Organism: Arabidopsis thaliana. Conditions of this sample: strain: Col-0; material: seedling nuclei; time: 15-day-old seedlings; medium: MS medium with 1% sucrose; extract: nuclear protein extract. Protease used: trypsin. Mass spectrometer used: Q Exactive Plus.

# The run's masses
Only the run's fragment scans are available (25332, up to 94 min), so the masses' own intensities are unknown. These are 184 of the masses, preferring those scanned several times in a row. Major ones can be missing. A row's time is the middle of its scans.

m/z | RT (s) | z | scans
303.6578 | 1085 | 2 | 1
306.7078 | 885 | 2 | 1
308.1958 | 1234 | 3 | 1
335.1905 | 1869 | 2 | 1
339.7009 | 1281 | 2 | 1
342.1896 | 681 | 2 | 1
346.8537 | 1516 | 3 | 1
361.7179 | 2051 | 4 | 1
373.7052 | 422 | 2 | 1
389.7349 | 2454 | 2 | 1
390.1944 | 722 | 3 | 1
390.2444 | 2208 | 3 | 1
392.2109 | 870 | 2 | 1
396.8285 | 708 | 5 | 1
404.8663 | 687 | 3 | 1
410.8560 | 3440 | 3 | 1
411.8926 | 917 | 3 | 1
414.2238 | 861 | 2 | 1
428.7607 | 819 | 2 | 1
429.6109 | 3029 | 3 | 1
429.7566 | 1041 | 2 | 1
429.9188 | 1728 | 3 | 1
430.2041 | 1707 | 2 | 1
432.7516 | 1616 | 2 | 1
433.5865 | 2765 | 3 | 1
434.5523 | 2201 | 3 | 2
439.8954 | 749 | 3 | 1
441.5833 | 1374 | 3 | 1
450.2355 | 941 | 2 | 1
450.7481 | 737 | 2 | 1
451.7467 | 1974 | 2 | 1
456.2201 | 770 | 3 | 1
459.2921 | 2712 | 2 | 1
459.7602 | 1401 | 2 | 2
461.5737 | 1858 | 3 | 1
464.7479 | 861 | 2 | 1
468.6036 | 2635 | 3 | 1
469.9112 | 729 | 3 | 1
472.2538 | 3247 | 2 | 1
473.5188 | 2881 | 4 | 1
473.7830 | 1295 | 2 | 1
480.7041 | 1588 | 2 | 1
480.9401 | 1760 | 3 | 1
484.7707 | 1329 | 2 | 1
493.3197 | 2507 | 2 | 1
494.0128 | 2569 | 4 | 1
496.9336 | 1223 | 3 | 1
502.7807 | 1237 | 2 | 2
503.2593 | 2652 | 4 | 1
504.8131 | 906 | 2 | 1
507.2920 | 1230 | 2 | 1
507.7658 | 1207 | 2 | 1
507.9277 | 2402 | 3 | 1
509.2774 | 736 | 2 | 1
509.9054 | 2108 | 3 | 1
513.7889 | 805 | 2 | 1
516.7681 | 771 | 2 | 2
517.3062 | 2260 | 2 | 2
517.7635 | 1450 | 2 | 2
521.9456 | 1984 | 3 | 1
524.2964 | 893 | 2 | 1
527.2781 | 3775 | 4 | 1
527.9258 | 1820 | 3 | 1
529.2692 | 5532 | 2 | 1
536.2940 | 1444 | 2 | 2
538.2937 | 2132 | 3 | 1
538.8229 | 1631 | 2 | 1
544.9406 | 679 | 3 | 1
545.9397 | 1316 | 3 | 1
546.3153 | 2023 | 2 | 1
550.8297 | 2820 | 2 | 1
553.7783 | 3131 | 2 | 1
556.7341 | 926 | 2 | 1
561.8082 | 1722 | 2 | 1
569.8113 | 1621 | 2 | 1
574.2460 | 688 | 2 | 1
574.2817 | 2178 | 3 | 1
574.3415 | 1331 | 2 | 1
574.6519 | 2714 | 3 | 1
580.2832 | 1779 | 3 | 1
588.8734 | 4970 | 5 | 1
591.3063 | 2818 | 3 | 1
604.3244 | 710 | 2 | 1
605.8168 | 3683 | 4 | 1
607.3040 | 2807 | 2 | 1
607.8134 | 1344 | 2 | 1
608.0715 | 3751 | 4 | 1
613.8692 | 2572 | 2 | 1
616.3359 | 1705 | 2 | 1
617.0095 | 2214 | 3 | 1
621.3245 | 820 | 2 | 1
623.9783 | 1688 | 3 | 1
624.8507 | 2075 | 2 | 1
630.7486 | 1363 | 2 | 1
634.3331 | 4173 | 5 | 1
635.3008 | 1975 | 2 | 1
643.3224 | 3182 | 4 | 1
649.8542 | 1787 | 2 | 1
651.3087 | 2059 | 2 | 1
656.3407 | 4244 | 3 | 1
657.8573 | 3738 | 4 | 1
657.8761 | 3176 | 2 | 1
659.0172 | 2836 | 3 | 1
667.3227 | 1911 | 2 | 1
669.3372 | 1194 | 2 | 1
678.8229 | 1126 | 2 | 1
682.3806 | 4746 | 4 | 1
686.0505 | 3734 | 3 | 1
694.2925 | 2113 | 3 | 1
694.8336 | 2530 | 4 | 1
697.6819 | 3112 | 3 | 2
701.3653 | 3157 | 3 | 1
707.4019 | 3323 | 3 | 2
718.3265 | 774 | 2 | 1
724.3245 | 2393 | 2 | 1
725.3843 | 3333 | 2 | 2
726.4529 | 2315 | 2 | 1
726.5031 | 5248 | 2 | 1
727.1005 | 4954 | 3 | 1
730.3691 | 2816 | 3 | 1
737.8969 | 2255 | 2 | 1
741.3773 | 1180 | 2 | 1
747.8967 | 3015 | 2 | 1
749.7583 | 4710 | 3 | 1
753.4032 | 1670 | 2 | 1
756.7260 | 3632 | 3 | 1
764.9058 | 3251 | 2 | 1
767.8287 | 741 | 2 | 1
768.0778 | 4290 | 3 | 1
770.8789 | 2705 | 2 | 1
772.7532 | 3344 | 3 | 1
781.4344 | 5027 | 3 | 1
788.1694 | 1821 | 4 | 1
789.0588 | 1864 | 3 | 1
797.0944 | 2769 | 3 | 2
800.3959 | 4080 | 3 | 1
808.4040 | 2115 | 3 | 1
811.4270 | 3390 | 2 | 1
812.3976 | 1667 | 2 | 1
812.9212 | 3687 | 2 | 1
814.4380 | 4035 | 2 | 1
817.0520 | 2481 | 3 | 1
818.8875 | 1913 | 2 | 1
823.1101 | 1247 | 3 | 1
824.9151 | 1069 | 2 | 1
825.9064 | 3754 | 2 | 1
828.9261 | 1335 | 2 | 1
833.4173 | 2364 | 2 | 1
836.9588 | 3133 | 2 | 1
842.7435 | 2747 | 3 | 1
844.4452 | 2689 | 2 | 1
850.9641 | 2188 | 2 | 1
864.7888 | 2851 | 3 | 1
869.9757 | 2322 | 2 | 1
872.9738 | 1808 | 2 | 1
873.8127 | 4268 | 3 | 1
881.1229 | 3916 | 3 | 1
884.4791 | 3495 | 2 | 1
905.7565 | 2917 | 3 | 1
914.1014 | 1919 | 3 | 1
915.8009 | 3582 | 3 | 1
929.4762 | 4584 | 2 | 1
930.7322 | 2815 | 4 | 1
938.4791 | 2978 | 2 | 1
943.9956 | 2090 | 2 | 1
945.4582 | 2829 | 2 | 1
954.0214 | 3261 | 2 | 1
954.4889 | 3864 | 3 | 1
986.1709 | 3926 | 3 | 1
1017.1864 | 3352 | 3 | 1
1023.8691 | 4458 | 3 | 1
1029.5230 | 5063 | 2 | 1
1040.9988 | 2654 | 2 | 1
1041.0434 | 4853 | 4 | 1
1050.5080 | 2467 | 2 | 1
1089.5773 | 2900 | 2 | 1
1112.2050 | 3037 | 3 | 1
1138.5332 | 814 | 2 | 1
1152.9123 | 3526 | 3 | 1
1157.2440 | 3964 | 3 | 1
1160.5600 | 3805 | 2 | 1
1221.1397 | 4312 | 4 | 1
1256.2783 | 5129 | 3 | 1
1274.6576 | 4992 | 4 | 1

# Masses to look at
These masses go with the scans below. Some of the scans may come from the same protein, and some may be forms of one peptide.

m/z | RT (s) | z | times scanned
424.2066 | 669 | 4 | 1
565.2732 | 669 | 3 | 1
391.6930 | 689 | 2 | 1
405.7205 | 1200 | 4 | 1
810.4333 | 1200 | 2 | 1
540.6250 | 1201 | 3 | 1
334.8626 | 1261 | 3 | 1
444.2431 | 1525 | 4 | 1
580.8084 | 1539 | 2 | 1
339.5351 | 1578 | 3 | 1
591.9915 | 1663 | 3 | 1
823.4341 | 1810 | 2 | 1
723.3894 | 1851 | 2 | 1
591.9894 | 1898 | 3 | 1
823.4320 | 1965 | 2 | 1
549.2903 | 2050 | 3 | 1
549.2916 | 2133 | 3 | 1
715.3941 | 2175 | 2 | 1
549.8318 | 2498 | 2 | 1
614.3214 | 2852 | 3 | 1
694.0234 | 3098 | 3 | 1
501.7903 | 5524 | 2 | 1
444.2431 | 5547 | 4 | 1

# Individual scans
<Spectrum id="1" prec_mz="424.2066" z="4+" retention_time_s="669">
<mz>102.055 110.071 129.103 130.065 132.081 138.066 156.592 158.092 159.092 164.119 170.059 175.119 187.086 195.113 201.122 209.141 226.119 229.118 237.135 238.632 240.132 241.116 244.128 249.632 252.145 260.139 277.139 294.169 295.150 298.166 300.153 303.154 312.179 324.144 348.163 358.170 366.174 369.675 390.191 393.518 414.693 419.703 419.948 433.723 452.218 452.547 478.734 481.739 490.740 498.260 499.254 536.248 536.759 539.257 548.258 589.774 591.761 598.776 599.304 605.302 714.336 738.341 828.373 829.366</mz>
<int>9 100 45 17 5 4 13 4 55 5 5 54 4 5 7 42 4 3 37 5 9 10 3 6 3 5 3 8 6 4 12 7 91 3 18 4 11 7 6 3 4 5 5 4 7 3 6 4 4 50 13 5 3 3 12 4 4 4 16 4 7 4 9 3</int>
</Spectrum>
Peak labels:
imm. H 110.071
y2 312.179
imm. W 159.092
y1 175.119
y3 498.260
a2 209.141
b2 237.135
b3-H2O 348.163
y4 599.304
y2^2 156.592
b9^2 548.258
y4^2 300.153
b3 366.174
y3-NH3^2 241.116
imm. E 102.055
y6 828.373
y2-H2O 294.169
b5-H2O^2 303.154
b6^2 369.675
y5 714.336
int VE-CO 201.122
y7^2 478.734
y2-NH3 295.150
y3^2 249.632
p-NH3^4 419.948
y8^2 536.248
b4-H2O^2 238.632
p-H2O^4 419.703
b10^2 598.776
b5-H2O 605.302
y6^2 414.693
b7^2 433.723
b8-H2O^2 481.739
y1-NH3 158.092
b10-H2O^2 589.774
y9-H2O^2 591.761
b6 738.341
int DKN 358.170
b8^2 490.740
int DK 244.128
int WH 324.144
b9-H2O^2 539.257
int VE 229.118
Top candidate: HVEKEDKNDTWHR 99%
Protein: 17.6 kDa class I heat shock protein 2 (HSP17.6B, Q9ZW31)

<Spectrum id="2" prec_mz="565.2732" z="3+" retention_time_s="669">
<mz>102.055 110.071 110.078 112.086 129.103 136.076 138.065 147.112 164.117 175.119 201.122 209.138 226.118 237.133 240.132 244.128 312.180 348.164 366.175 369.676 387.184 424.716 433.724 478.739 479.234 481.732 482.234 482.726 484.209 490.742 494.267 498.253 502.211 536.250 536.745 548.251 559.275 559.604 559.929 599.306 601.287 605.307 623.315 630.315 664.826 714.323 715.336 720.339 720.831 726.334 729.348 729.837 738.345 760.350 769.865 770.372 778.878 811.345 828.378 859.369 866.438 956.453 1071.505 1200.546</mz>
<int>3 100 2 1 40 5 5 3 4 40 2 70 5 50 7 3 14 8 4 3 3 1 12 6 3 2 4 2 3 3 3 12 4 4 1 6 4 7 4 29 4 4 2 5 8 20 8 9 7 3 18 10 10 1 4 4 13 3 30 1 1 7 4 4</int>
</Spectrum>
Same neutral mass as scan 1, in a different charge state and at about the same time. Shared peaks include that scan's y1, y2, y3, y4, y5, y6, y7^2 and y8^2.
Peak labels:
imm. H 110.071
a2 209.138
b2 237.133
y1 175.119
y6 828.378
y4 599.306
y5 714.323
y11^2 729.348
y2 312.180
y12^2 778.878
y3 498.253
b7^2 433.724
b6 738.345
b6-H2O 720.339
b3-H2O 348.164
y10^2 664.826
y11-NH3^2 720.831
p-NH3^3 559.604
y7 956.453
y7^2 478.739
b9^2 548.251
b5-H2O 605.307
y9 1200.546
p-H2O^3 559.275
b3 366.175
y8 1071.505
y12-NH3^2 770.372
b8-NH3^2 482.234
y8^2 536.250
y12-H2O^2 769.865
b8^2 490.742
imm. E 102.055
y6-NH3 811.345
b4 494.267
b6^2 369.676
int DK 244.128
b8-H2O^2 481.732
b5 623.315
b7-H2O^2 424.716
imm. R-NH3 112.086
b7 866.438
b12^2 760.350
Top candidate: HVEKEDKNDTWHR 99%
Protein: 17.6 kDa class I heat shock protein 2 (HSP17.6B, Q9ZW31)

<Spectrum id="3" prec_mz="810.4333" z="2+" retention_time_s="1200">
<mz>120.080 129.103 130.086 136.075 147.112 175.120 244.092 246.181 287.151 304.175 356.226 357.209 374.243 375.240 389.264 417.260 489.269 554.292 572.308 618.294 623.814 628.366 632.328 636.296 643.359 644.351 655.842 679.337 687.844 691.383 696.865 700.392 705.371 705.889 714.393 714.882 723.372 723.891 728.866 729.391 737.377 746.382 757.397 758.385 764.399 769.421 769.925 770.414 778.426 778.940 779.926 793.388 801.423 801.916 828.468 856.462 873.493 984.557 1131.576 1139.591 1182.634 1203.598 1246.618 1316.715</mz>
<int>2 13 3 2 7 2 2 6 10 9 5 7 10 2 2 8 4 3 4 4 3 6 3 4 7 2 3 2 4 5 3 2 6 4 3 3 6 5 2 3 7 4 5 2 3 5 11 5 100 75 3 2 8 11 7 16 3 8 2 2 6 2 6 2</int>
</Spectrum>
Peak labels:
p-CH4SO^2 778.426
b7 856.462
y1-H2O 129.103
p-NH3^2 801.916
b2-NH3 287.151
y3 374.243
b2 304.175
b8 984.557
b3 417.260
p-H2O^2 801.423
y1 147.112
a7 828.468
b12^2 737.377
b5 643.359
y3-NH3 357.209
y2 246.181
b10 1246.618
b6 757.397
y3-H2O 356.226
y4 489.269
y6-H2O 746.382
y5 636.296
y5-H2O 618.294
b11^2 687.844
y1-NH3 130.086
y6 764.399
b10^2 623.814
y10 1203.598
a3 389.264
y6-CH4SO 700.392
b12-NH3^2 728.866
imm. F 120.080
b11-NH3^2 679.337
Top candidate: FRLPENVKM(ox)DQVK 99%
Protein: 17.6 kDa class I heat shock protein 2 (HSP17.6B, Q9ZW31) (or a close relative)

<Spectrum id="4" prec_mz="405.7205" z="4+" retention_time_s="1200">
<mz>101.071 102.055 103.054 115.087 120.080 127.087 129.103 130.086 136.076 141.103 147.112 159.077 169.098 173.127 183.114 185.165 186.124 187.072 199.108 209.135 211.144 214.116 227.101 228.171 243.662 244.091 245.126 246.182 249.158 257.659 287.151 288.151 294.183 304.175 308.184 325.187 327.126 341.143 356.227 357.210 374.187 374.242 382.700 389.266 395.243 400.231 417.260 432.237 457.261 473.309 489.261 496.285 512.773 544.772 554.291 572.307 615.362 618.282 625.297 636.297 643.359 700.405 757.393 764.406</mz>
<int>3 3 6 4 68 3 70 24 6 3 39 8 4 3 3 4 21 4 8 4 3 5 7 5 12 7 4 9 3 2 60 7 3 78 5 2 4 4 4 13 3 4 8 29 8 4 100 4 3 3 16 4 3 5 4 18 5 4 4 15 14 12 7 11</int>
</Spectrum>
The same neutral mass as scan 3, at another charge and at about the same time. Shared peaks include scan 3's b5, b6, y1, y2, y3, y4, y5 and y6.
Peak labels:
b3 417.260
b2 304.175
y1-H2O 129.103
imm. F 120.080
b2-NH3 287.151
y1 147.112
a3 389.266
y1-NH3 130.086
int NV-CO 186.124
y4 489.261
y5 636.297
b5 643.359
y3-NH3 357.210
y6 764.406
y2 246.182
int PE-CO 199.108
y6^2 382.700
int EN 244.091
int PE 227.101
b6 757.393
a5 615.362
int NV 214.116
y2-H2O 228.171
y9-H2O^2 544.772
y3 374.242
y7^2 432.237
y5-H2O 618.282
b3^2 209.135
y3-H2O 356.227
b3-NH3 400.231
int RLPE 496.285
int PEN 341.143
int LP 211.144
imm. Q 101.071
y6-NH3^2 374.187
imm. E 102.055
b4^2 257.659
Top candidate: FRLPENVKM(ox)DQVK 99%
Protein: 17.6 kDa class I heat shock protein 2 (HSP17.6B, Q9ZW31) (or a close relative)

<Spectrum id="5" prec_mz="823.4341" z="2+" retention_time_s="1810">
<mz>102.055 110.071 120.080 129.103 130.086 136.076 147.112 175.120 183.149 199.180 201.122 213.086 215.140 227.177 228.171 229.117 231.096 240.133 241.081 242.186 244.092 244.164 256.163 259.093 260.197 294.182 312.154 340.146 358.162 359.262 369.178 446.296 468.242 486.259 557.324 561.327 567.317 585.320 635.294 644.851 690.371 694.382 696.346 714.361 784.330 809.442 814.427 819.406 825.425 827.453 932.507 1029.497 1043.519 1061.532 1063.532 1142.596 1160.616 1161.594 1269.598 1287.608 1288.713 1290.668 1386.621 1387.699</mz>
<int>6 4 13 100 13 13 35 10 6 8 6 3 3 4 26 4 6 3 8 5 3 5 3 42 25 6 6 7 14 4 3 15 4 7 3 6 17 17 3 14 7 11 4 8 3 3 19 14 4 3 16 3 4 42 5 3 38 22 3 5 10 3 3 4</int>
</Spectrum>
Peak labels:
y1-H2O 129.103
b2 259.093
y9 1061.532
y10 1160.616
y1 147.112
int VK 228.171
y2 260.197
p-H2O^2 814.427
b5 585.320
b5-H2O 567.317
y8 932.507
y4 446.296
b3 358.162
y11^2 644.851
y7 819.406
y1-NH3 130.086
y12^2 694.382
y11 1288.713
b2-H2O 241.081
b6 714.361
y6 690.371
b4 486.259
b3-H2O 340.146
a2 231.096
y5 561.327
int EV-CO 201.122
a1 102.055
y2-H2O 242.186
b11 1287.608
int EV 229.117
b6-H2O 696.346
y9-H2O 1043.519
b4-H2O 468.242
y3 359.262
b11-H2O 1269.598
b7-H2O 809.442
b7 827.453
b11-H2O^2 635.294
y10-H2O 1142.596
Top candidate: EEVKVEIEEDSVLK 99%
Protein: 17.6 kDa class I heat shock protein 2 (HSP17.6B, Q9ZW31)

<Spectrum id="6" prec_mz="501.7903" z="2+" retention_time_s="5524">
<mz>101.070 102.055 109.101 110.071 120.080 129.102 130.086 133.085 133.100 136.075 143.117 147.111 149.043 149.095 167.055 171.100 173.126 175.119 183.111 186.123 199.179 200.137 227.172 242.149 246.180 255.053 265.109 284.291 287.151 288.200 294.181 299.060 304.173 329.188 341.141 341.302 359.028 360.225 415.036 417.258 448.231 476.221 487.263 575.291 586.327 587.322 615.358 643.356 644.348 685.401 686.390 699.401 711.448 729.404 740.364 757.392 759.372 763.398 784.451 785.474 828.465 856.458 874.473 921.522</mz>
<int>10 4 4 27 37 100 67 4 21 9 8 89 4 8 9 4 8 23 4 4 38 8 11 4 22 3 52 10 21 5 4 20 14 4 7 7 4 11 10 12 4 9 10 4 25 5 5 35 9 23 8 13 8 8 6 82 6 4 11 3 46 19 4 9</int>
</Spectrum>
Against scan 3, the neutral mass is about 617.29 Da lighter. Recurring here: that scan's b2, b3, b5, b6, b7, y1 and y2.
Peak labels:
y1-H2O 129.102
y1 147.111
b6 757.392
y1-NH3 130.086
a7 828.465
imm. F 120.080
b5 643.356
y5 586.327
y2 246.180
b2-NH3 287.151
b7 856.458
b2 304.173
y6 699.401
b3 417.258
y3 360.225
a6 729.404
int PEN 341.141
b6-NH3 740.364
a5 615.358
imm. E 102.055
Top candidate: FRLPENVK 99%
Protein: 17.6 kDa class I heat shock protein 2 (HSP17.6B, Q9ZW31) (or a close relative)

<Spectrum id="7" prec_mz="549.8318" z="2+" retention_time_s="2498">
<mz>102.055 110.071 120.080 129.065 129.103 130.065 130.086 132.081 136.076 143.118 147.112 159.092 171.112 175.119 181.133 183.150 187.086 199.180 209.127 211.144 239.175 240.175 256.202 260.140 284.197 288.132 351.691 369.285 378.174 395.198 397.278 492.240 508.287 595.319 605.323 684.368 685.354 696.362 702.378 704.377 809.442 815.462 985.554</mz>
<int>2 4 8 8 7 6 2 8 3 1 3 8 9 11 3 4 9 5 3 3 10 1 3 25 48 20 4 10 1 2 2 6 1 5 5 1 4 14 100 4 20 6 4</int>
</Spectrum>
Peak labels:
y6 702.378
b3 284.197
y1 175.119
a4 369.285
b2 171.112
y4 492.240
y7 815.462
y5 605.323
int IP-CO 183.150
y6-NH3 685.354
y6^2 351.691
y9 985.554
int IP 211.144
a3 256.202
imm. E 102.055
b4 397.278
y6-H2O 684.368
a2 143.118
Top candidate: LGLIPLTSER 99%
Protein: DNA-directed RNA polymerases II, IV and V subunit 3 (NRPB3, Q39211)

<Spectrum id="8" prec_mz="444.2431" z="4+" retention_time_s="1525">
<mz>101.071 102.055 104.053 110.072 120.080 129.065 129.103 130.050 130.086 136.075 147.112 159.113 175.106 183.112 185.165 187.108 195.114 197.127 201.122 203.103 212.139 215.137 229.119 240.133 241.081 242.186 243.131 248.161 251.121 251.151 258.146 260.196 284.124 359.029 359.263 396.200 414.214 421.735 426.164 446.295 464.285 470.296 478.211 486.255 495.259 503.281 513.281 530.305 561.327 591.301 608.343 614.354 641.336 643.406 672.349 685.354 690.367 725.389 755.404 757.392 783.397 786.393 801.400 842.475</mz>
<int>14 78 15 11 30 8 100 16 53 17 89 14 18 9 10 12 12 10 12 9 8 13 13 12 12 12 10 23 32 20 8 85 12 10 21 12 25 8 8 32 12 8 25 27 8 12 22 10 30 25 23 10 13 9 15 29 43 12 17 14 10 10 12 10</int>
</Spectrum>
Relative to scan 5, this peptide measures about 128.09 Da heavier. Shared peaks include scan 5's y1, y2, y3, y4, y5 and y6. Shifted by that mass: that scan's b3 to 486.255 (b4 here), b4 to 614.354 (b5 here).
Peak labels:
y1-H2O 129.103
y1 147.112
y2 260.196
imm. E 102.055
y1-NH3 130.086
y6 690.367
y4 446.295
y5 561.327
b4 486.255
y3 359.263
y6-H2O 672.349
y4-NH3^2 215.137
y2-H2O 242.186
b2-H2O 240.133
y7-H2O 801.400
b7 842.475
b5 614.354
b2 258.146
int KVEI 470.296
b7^2 421.735
Top candidate: KEEVKVEIEEDSVLK 99%
Protein: 17.6 kDa class I heat shock protein 2 (HSP17.6B, Q9ZW31)

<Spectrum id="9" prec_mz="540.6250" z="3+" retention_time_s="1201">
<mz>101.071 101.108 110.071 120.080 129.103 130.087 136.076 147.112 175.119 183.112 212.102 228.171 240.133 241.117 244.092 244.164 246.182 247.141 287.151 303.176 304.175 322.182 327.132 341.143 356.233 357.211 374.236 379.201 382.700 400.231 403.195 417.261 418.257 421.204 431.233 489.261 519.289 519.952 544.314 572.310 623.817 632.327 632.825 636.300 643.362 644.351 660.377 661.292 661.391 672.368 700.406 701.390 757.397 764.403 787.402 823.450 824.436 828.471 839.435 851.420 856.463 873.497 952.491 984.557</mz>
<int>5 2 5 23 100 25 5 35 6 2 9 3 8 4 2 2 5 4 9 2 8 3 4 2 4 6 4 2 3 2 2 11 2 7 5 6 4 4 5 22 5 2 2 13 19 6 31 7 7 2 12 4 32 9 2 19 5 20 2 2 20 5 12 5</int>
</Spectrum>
The same neutral mass as scan 4, at another charge and at about the same time. Shared peaks include that scan's b6, y1, y2, y3, y4, y5, y6 and y6^2.
Peak labels:
y1-H2O 129.103
y1 147.112
b6 757.397
y1-NH3 130.087
imm. F 120.080
b7 856.463
a7 828.471
b5 643.362
y5 636.300
b3 417.261
y6 764.403
b2-NH3 287.151
b2 304.175
y4 489.261
y3-NH3 357.211
b10^2 623.817
y2 246.182
b8 984.557
imm. Q 101.071
p-CH4SO^3 519.289
y3 374.236
y6^2 382.700
b5^2 322.182
y2-H2O 228.171
b7-NH3 839.435
int EN 244.092
imm. K 101.108
b3-NH3 400.231
b6^2 379.201
int PEN 341.143
Top candidate: FRLPENVKM(ox)DQVK 99%
Protein: 17.6 kDa class I heat shock protein 2 (HSP17.6B, Q9ZW31) (or a close relative)

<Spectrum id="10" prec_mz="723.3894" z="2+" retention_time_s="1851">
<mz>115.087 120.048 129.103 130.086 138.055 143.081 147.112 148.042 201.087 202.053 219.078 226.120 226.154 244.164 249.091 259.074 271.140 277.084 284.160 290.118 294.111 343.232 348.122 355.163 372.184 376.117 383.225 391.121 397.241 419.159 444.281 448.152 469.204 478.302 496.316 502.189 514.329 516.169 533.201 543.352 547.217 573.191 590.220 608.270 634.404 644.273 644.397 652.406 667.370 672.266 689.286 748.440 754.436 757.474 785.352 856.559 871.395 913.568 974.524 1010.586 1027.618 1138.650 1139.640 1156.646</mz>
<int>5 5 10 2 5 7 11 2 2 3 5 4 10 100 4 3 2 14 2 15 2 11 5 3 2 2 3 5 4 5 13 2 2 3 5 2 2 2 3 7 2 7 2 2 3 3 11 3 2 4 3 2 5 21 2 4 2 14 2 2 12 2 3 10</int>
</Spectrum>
Peak labels:
y2 244.164
y7 757.474
b3 290.118
int M(ox)E 277.084
y9 913.568
y4 444.281
y10 1027.618
y3 343.232
y1 147.112
y6 644.397
y2-H2O 226.154
y1-H2O 129.103
y11 1156.646
y5 543.352
b2 143.081
b6-NH3 573.191
b4 419.159
int AM(ox) 219.078
int AM(ox)E 348.122
a2 115.087
int VTVP 397.241
y8 856.559
b3-CH4SO 226.120
b7-NH3 672.266
int M(ox)E-CO 249.091
int M(ox)E-H2O 259.074
b5 533.201
y11-NH3 1139.640
b7 689.286
b5-NH3 516.169
b6 590.220
int NGV 271.140
b5-CH4SO 469.204
y10-NH3 1010.586
y1-NH3 130.086
b8-NH3 785.352
y11-H2O 1138.650
Top candidate: AAM(ox)ENGVLTVTVPK 90%
Protein: 17.6 kDa class I heat shock protein 2 (HSP17.6B, Q9ZW31)

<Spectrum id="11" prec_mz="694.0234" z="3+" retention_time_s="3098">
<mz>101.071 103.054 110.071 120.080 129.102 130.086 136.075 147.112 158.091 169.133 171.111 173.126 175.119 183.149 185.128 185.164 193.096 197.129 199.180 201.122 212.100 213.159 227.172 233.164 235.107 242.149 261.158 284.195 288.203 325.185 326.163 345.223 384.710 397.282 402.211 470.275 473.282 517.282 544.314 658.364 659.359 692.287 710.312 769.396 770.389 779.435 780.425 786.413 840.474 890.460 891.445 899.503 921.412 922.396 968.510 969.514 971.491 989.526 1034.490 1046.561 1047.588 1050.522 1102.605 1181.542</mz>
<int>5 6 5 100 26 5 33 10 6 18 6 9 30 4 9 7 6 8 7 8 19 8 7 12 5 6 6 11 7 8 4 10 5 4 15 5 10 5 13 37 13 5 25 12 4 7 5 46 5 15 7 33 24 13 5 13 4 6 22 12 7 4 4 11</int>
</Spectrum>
Peak labels:
imm. F 120.080
y7 786.413
y6 658.364
y8 899.503
y1 175.119
b6 710.312
b8 921.412
b9 1034.490
int PN 212.100
y5 544.314
y7-NH3 769.396
y9 1046.561
int LF-CO 233.164
b10 1181.542
y3 345.223
y4 473.282
int PNL 325.185
y2 288.203
int GI 171.111
int LF 261.158
int IQ 242.149
y1-NH3 158.091
imm. Q 101.071
Top candidate: KFDDGFPNLFIQNAQGIR 99%
Protein: Ribose-phosphate pyrophosphokinase 3, chloroplastic (PRS3, Q93Z66)

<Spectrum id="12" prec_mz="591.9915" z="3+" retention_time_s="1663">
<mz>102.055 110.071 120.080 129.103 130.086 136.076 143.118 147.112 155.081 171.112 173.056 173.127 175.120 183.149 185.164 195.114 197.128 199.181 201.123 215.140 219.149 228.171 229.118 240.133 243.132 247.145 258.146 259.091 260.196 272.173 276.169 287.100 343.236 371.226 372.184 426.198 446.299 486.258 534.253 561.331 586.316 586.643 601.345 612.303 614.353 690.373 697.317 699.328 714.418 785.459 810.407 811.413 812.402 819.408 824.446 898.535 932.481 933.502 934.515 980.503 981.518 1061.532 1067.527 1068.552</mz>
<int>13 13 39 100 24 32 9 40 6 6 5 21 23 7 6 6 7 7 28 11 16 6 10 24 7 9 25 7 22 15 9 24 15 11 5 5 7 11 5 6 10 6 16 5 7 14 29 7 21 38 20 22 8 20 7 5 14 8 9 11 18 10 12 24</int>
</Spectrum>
The same neutral mass as scan 8, in a different charge state, but 2 min later. The peaks in common include that scan's b2, b4, b5, y1, y2, y4, y5 and y6.
Peak labels:
y1-H2O 129.103
y1 147.112
b2 258.146
y1-NH3 130.086
b2-H2O 240.133
y2 260.196
y7 819.408
y8 932.481
y6 690.373
imm. E 102.055
y4-NH3^2 215.140
b4 486.258
y9 1061.532
p-NH3^3 586.316
y4 446.299
b5 614.353
b7-H2O 824.446
y5 561.331
Top candidate: KEEVKVEIEEDSVLK 99%
Protein: 17.6 kDa class I heat shock protein 2 (HSP17.6B, Q9ZW31)
Further peaks fit a co-eluting peptide: ISGLIYEETR (2+, m/z 590.82): y1 175.120, b2 201.123, y2 276.169, y4 534.253, y5 697.317, y6 810.407, y8 980.503

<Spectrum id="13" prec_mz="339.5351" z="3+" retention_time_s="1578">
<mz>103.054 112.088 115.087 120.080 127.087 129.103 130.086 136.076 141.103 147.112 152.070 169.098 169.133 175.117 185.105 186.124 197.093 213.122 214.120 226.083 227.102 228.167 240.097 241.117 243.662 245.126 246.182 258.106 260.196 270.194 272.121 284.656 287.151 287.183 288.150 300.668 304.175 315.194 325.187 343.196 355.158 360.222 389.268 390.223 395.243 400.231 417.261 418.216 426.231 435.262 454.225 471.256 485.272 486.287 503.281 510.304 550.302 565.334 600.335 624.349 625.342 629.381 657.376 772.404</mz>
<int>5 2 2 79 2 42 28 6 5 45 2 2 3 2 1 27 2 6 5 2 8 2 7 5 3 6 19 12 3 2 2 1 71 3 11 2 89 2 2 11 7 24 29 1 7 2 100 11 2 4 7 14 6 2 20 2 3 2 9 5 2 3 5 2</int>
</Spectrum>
Compared with scan 6, the neutral mass is about 14.02 Da heavier. The peaks in common include scan 6's b2, b3, y1, y2 and y3. Shifted by that mass: scan 6's b5 to 657.376, y5 to 600.335.
Peak labels:
b3 417.261
b2 304.175
imm. F 120.080
b2-NH3 287.151
y1 147.112
y1-H2O 129.103
a3 389.268
y1-NH3 130.086
int NV-CO 186.124
y3 360.222
y4 503.281
y2 246.182
int E(me)N 258.106
y3-NH3 343.196
y5 600.335
int E(me)N-H2O 240.097
int PE(me)N 355.158
int PE(me)NV 454.225
y4-H2O 485.272
int PE(me)-CO 213.122
int NV 214.120
int PE(me) 241.117
b5 657.376
y7^2 435.262
b3-NH3 400.231
int RLPE(me) 510.304
y5^2 300.668
imm. R-NH3 112.088
int RL 270.194
Top candidate: FRLPE(me)NVK 90%
Protein: 17.6 kDa class I heat shock protein 2 (HSP17.6B, Q9ZW31) (or a close relative)

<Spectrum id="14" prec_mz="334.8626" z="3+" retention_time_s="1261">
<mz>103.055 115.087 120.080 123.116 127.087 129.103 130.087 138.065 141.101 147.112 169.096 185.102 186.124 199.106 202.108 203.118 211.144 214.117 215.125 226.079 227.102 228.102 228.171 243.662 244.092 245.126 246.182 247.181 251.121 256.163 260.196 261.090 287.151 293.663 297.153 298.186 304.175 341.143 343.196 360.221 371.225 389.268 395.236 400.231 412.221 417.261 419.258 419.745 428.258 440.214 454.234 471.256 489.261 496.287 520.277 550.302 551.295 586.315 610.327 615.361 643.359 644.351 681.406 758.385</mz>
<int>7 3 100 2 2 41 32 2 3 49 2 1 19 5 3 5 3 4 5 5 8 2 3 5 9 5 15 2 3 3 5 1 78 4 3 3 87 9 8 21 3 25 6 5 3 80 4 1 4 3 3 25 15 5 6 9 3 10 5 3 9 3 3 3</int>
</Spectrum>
Same neutral mass as scan 6, at another charge, but 71 min earlier. Recurring here: scan 6's b2, b3, b5, y1, y2, y3 and y5.
Peak labels:
imm. F 120.080
b2 304.175
b3 417.261
b2-NH3 287.151
y1 147.112
y1-H2O 129.103
y1-NH3 130.087
a3 389.268
y4-H2O 471.256
y3 360.221
int NV-CO 186.124
y2 246.182
y4 489.261
y5 586.315
int PEN 341.143
int EN 244.092
b5 643.359
y3-NH3 343.196
int PE 227.102
b3-NH3 400.231
int PE-CO 199.106
int EN-H2O 226.079
int RLPE 496.287
y7-H2O^2 419.258
y7^2 428.258
int NV 214.117
y5^2 293.663
a5 615.361
y6-H2O 681.406
int PENV 440.214
y2-H2O 228.171
int LP 211.144
y7-NH3^2 419.745
Top candidate: FRLPENVK 99%
Protein: 17.6 kDa class I heat shock protein 2 (HSP17.6B, Q9ZW31) (or a close relative)

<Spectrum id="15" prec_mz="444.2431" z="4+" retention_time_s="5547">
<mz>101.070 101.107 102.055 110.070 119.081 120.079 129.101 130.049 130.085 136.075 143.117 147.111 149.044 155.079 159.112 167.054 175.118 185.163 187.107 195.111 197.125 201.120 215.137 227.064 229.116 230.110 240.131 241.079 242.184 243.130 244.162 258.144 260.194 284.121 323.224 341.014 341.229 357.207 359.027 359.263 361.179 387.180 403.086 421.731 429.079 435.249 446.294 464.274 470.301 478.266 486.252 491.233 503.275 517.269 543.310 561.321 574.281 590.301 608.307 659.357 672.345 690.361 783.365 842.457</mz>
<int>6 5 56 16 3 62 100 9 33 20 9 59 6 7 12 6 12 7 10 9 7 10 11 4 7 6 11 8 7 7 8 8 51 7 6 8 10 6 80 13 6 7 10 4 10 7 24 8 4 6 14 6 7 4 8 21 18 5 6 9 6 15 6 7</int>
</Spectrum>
Same precursor as scan 8, but 67 min later. Recurring here: that scan's b7, b7^2, y1, y2, y3, y4, y5 and y6.
Peak labels:
y1-H2O 129.101
y1 147.111
imm. E 102.055
y2 260.194
y1-NH3 130.085
y4 446.294
y5 561.321
y6 690.361
b4 486.252
y3 359.263
y4-NH3^2 215.137
b2-H2O 240.131
b2 258.144
y5-H2O 543.310
y2-H2O 242.184
b7 842.457
b3 387.180
y6-H2O 672.345
b8^2 478.266
b6^2 357.207
a1 101.107
b7^2 421.731
Top candidate: KEEVKVEIEEDSVLK 99%
Protein: 17.6 kDa class I heat shock protein 2 (HSP17.6B, Q9ZW31)

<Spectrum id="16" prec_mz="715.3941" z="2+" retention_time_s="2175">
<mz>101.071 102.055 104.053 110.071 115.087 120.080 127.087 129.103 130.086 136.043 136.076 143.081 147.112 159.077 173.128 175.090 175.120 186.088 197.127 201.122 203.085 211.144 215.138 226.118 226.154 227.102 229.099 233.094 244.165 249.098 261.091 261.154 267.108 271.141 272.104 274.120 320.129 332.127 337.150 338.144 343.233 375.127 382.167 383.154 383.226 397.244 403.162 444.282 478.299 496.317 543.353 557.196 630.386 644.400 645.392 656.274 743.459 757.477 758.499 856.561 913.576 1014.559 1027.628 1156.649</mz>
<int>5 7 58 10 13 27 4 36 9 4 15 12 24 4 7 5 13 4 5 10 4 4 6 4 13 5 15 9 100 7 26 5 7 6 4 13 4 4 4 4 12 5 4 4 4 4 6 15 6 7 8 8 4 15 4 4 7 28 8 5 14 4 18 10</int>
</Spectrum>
Relative to scan 10, this peptide measures about 15.99 Da lighter. Shared peaks include scan 10's y4, y5, y6, y7, y8, y9, y10 and y11. Moved by the same mass: scan 10's b3 to 274.120, b4 to 403.162.
Peak labels:
y2 244.165
imm. M 104.053
y1-H2O 129.103
y7 757.477
int ME 261.091
y1 147.112
y10 1027.628
y6 644.400
y4 444.282
y9 913.576
b3 274.120
y2-H2O 226.154
a2 115.087
b2 143.081
y3 343.233
y11 1156.649
int TV 201.122
y1-NH3 130.086
int ME-CO 233.094
y5 543.353
b6-NH3 557.196
int TV-CO 173.128
imm. E 102.055
b4 403.162
int NGV 271.141
int LT 215.138
int VP 197.127
int AM-CO 175.090
y8 856.561
int VTVP 397.244
int AM 203.085
int AME 332.127
b7-NH3 656.274
Top candidate: AAMENGVLTVTVPK 99%
Protein: 17.6 kDa class I heat shock protein 2 (HSP17.6B, Q9ZW31)

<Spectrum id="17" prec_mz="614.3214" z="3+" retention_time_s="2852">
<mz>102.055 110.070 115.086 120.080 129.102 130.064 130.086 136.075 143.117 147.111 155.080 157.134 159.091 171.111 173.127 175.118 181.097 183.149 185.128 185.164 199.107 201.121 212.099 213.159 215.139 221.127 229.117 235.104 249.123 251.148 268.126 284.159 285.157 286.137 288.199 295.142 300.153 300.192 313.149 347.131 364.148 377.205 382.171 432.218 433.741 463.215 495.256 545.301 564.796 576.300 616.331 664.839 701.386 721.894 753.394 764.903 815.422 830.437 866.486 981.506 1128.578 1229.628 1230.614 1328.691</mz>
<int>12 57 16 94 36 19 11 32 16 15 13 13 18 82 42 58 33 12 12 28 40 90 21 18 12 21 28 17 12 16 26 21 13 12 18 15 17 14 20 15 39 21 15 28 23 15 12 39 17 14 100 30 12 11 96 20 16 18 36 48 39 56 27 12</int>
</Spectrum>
Peak labels:
y5 616.331
y6 753.394
imm. F 120.080
int SL 201.121
int PT-CO 171.111
y1 175.118
imm. H 110.070
y10 1229.628
y8 981.506
int SL-CO 173.127
int PT 199.107
y4 545.301
int TFD 364.148
y9 1128.578
y7 866.486
int PT-H2O 181.097
y11^2 664.839
int LV-CO 185.164
y3 432.218
int DI 229.117
int PTS-H2O 268.126
y7^2 433.741
b3 212.099
y6^2 377.205
int TF-CO 221.127
b4 313.149
y13^2 764.903
int LV 213.159
y9^2 564.796
int IH 251.148
y14^2 815.422
b4-H2O 295.142
b5-H2O 382.171
int VTFD 463.215
int SLV 300.192
int GP 155.080
int AL-CO 157.134
a4 285.157
b6-H2O 495.256
imm. E 102.055
int PTS 286.137
y11 1328.691
int TF 249.123
int AL 185.128
Top candidate: GGPTSLVTFDIHALQER 99%
Protein: Ribose-phosphate pyrophosphokinase 3, chloroplastic (PRS3, Q93Z66)

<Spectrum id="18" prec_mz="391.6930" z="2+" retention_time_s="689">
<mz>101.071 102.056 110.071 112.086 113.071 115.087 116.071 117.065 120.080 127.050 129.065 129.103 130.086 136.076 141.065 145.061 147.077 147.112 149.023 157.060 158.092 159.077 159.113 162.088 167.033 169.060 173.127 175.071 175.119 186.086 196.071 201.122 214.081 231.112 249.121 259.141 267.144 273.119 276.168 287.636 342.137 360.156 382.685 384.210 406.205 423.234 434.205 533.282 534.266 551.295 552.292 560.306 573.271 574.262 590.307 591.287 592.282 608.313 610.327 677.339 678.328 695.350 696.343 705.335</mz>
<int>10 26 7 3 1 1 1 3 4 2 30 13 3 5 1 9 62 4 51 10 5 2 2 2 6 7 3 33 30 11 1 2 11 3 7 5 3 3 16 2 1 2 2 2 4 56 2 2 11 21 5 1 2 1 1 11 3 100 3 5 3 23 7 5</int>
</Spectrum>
Peak labels:
y5 608.313
a2 147.077
y3 423.234
b2 175.071
y1 175.119
y6 695.350
y4 551.295
y2 276.168
int GQ 186.086
y5-NH3 591.287
b3-H2O 214.081
y4-NH3 534.266
b2-H2O 157.060
imm. Q 101.071
int SG 145.061
y6-H2O 677.339
y1-NH3 158.092
y2-NH3 259.141
y3-NH3 406.205
imm. F 120.080
int SG-CO 117.065
int SGQ 273.119
y4-H2O^2 267.144
imm. R-NH3 112.086
y6-NH3 678.328
y4-H2O 533.282
b4 360.156
p-H2O^2 382.685
int SG-H2O 127.050
int GQFT 434.205
b4-H2O 342.137
y5-H2O 590.307
Top candidate: SSGQFTR 99%
Protein: 17.6 kDa class I heat shock protein 2 (HSP17.6B, Q9ZW31)

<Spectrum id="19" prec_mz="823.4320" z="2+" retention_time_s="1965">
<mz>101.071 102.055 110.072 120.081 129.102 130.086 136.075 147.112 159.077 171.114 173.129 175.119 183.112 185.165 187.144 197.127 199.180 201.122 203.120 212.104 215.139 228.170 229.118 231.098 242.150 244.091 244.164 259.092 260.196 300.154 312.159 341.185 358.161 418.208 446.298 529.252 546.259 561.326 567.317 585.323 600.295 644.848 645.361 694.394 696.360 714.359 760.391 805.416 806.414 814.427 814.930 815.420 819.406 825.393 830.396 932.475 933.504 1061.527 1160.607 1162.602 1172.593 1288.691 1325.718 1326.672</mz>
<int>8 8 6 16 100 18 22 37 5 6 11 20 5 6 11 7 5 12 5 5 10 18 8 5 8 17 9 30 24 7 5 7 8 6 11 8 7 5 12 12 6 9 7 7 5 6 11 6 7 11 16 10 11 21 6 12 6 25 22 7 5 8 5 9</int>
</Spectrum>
The same precursor as scan 5, but 3 min later. Recurring here: that scan's y4, y5, y7, y9, y10, y11, y11^2 and y12^2.
Peak labels:
y1-H2O 129.102
y1 147.112
b2 259.092
y9 1061.527
y2 260.196
y10 1160.607
y1-NH3 130.086
p-NH3^2 814.930
b5 585.323
b5-H2O 567.317
y8 932.475
y7 819.406
p-H2O^2 814.427
y4 446.298
y11^2 644.848
a1 102.055
y11 1288.691
b3 358.161
y12^2 694.394
b6 714.359
a2 231.098
y5 561.326
b6-H2O 696.360
Top candidate: EEVKVEIEEDSVLK 99%
Protein: 17.6 kDa class I heat shock protein 2 (HSP17.6B, Q9ZW31)

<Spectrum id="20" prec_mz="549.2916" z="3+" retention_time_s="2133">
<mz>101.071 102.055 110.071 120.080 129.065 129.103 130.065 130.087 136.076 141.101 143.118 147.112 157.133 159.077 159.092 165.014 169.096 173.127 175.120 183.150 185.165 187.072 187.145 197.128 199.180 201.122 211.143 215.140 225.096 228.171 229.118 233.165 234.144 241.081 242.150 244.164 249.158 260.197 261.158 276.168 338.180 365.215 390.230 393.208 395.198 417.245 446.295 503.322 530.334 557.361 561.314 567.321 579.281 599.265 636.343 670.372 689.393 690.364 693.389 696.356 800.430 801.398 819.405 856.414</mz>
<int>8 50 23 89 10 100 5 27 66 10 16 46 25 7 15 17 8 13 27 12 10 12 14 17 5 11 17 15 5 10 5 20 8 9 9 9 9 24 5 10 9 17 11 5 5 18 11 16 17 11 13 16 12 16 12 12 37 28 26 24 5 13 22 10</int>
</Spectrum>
Same neutral mass as scan 5, at another charge, but 5 min later. Shared peaks include that scan's y1, y2, y4, y6 and y7.
Peak labels:
y1-H2O 129.103
a1 102.055
y1 147.112
y6 690.364
y1-NH3 130.087
y2 260.197
b6-H2O 696.356
y7 819.405
y4-NH3^2 215.140
y7-H2O 801.398
y11-NH3^2 636.343
y4 446.295
b2-H2O 241.081
Top candidate: EEVKVEIEEDSVLK 90%
Protein: 17.6 kDa class I heat shock protein 2 (HSP17.6B, Q9ZW31)

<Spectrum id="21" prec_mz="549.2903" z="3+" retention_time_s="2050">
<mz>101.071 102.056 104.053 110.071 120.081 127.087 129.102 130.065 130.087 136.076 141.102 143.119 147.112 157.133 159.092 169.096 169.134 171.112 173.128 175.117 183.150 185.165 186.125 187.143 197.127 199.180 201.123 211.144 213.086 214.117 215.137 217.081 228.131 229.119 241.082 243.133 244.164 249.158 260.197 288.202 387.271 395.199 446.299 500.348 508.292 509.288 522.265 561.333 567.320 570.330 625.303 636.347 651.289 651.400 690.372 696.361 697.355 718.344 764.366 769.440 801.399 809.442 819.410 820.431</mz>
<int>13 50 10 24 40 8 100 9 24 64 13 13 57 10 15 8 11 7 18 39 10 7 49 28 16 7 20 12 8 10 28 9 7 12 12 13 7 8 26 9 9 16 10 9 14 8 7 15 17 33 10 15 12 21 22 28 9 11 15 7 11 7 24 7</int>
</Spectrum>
Same neutral mass as scan 19, in a different charge state. The peaks in common include scan 19's y1, y2, y4, y5 and y7.
Peak labels:
y1-H2O 129.102
y1 147.112
a1 102.056
y4-NH3^2 215.137
b6-H2O 696.361
y2 260.197
y7 819.410
y1-NH3 130.087
y6 690.372
b5-H2O 567.320
y5 561.333
y11-NH3^2 636.347
b2-H2O 241.082
y7-H2O 801.399
y4 446.299
b7-H2O 809.442
y9-H2O^2 522.265
Top candidate: EEVKVEIEEDSVLK 90%
Protein: 17.6 kDa class I heat shock protein 2 (HSP17.6B, Q9ZW31)

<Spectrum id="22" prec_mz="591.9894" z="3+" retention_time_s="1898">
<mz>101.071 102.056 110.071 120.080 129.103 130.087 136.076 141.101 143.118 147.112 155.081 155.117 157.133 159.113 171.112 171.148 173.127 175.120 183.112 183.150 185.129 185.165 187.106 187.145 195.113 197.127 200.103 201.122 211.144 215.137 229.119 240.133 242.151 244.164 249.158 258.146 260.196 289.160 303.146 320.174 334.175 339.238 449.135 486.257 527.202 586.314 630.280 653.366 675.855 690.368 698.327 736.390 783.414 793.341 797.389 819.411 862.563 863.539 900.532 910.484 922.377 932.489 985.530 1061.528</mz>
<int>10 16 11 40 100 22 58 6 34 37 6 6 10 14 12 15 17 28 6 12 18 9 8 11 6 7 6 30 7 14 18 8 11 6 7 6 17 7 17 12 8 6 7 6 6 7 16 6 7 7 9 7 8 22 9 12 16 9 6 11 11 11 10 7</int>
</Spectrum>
Same neutral mass as scan 8, in a different charge state, but 6 min later. Shared peaks include that scan's b2, b4, y1, y2 and y6.
Peak labels:
y1-H2O 129.103
y1 147.112
y1-NH3 130.087
y2 260.196
imm. E 102.056
y4-NH3^2 215.137
y7 819.411
y8 932.489
b2-H2O 240.133
y9 1061.528
y6 690.368
p-NH3^3 586.314
b4 486.257
b2 258.146
Top candidate: KEEVKVEIEEDSVLK 99%
Protein: 17.6 kDa class I heat shock protein 2 (HSP17.6B, Q9ZW31)

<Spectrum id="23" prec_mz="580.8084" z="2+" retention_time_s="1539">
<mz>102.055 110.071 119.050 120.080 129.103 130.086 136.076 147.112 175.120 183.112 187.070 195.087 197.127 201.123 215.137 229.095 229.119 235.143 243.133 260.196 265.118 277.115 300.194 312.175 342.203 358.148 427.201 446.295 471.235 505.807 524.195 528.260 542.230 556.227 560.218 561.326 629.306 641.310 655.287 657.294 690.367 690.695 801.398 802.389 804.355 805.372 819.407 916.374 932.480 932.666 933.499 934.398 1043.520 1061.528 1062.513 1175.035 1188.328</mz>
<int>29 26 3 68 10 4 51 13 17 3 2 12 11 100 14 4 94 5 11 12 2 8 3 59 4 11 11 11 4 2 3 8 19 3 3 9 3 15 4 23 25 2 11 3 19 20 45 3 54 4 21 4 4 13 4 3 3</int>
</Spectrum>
Compared with scan 21, the neutral mass is about 485.25 Da lighter. Recurring here: that scan's y1, y2, y4, y5, y6 and y7.
Peak labels:
a2 201.123
b2 229.119
y8 932.480
y7 819.407
imm. E 102.055
y6 690.367
int EI-CO 215.137
y1 147.112
y9 1061.528
y2 260.196
y7-H2O 801.398
int EI 243.133
y4 446.295
y1-H2O 129.103
y5 561.326
b3 342.203
y1-NH3 130.086
y9-H2O 1043.520
y7-NH3 802.389
int SVL 300.194
Top candidate: VEIEEDSVLK 99%
Protein: 17.6 kDa class I heat shock protein 2 (HSP17.6B, Q9ZW31)
Further peaks fit a co-eluting peptide: HGYIGEFEYVDDHR (3+, m/z 579.60): y1 175.120, b2 195.087, y2 312.175, b3 358.148, y3 427.201, b4 471.235, y4 542.230, b6 657.294

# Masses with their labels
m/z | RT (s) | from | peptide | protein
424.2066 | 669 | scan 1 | HVEKEDKNDTWHR | HSP17.6B
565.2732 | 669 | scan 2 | HVEKEDKNDTWHR | HSP17.6B
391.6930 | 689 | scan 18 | SSGQFTR | HSP17.6B
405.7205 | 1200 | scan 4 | FRLPENVKM(ox)DQVK | HSP17.6B (or a close relative)
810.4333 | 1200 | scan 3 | FRLPENVKM(ox)DQVK | HSP17.6B (or a close relative)
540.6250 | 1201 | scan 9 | FRLPENVKM(ox)DQVK | HSP17.6B (or a close relative)
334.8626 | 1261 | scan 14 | FRLPENVK | HSP17.6B (or a close relative)
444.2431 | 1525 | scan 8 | KEEVKVEIEEDSVLK | HSP17.6B
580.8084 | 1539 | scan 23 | VEIEEDSVLK | HSP17.6B
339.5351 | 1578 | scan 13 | FRLPE(me)NVK | HSP17.6B (or a close relative)
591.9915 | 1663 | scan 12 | KEEVKVEIEEDSVLK | HSP17.6B
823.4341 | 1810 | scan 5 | EEVKVEIEEDSVLK | HSP17.6B
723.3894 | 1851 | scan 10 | AAM(ox)ENGVLTVTVPK | HSP17.6B
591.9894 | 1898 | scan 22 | KEEVKVEIEEDSVLK | HSP17.6B
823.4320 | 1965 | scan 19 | EEVKVEIEEDSVLK | HSP17.6B
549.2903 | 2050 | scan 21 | EEVKVEIEEDSVLK | HSP17.6B
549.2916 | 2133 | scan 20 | EEVKVEIEEDSVLK | HSP17.6B
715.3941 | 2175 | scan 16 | AAMENGVLTVTVPK | HSP17.6B
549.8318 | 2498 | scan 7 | LGLIPLTSER | NRPB3
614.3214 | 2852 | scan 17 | GGPTSLVTFDIHALQER | PRS3
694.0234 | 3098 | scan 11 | KFDDGFPNLFIQNAQGIR | PRS3
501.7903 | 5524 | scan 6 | FRLPENVK | HSP17.6B (or a close relative)
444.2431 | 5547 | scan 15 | KEEVKVEIEEDSVLK | HSP17.6B

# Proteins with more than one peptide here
- Scans 1, 2, 3, 4, 5, 6, 8, 9, 10, 12, 13, 14, 15, 16, 18, 19, 20, 21, 22 and 23: 8 peptides of 17.6 kDa class I heat shock protein 2 (HSP17.6B, Q9ZW31). These scans cover residues 68-82, 88-100, 104-110 and 112-138 of its 153 residues. 2 of the peptides could also come from a close relative.
- Scans 11 and 17: 2 peptides of Ribose-phosphate pyrophosphokinase 3, chloroplastic (PRS3, Q93Z66). These scans cover residues 132-149 and 222-238 of its 411 residues.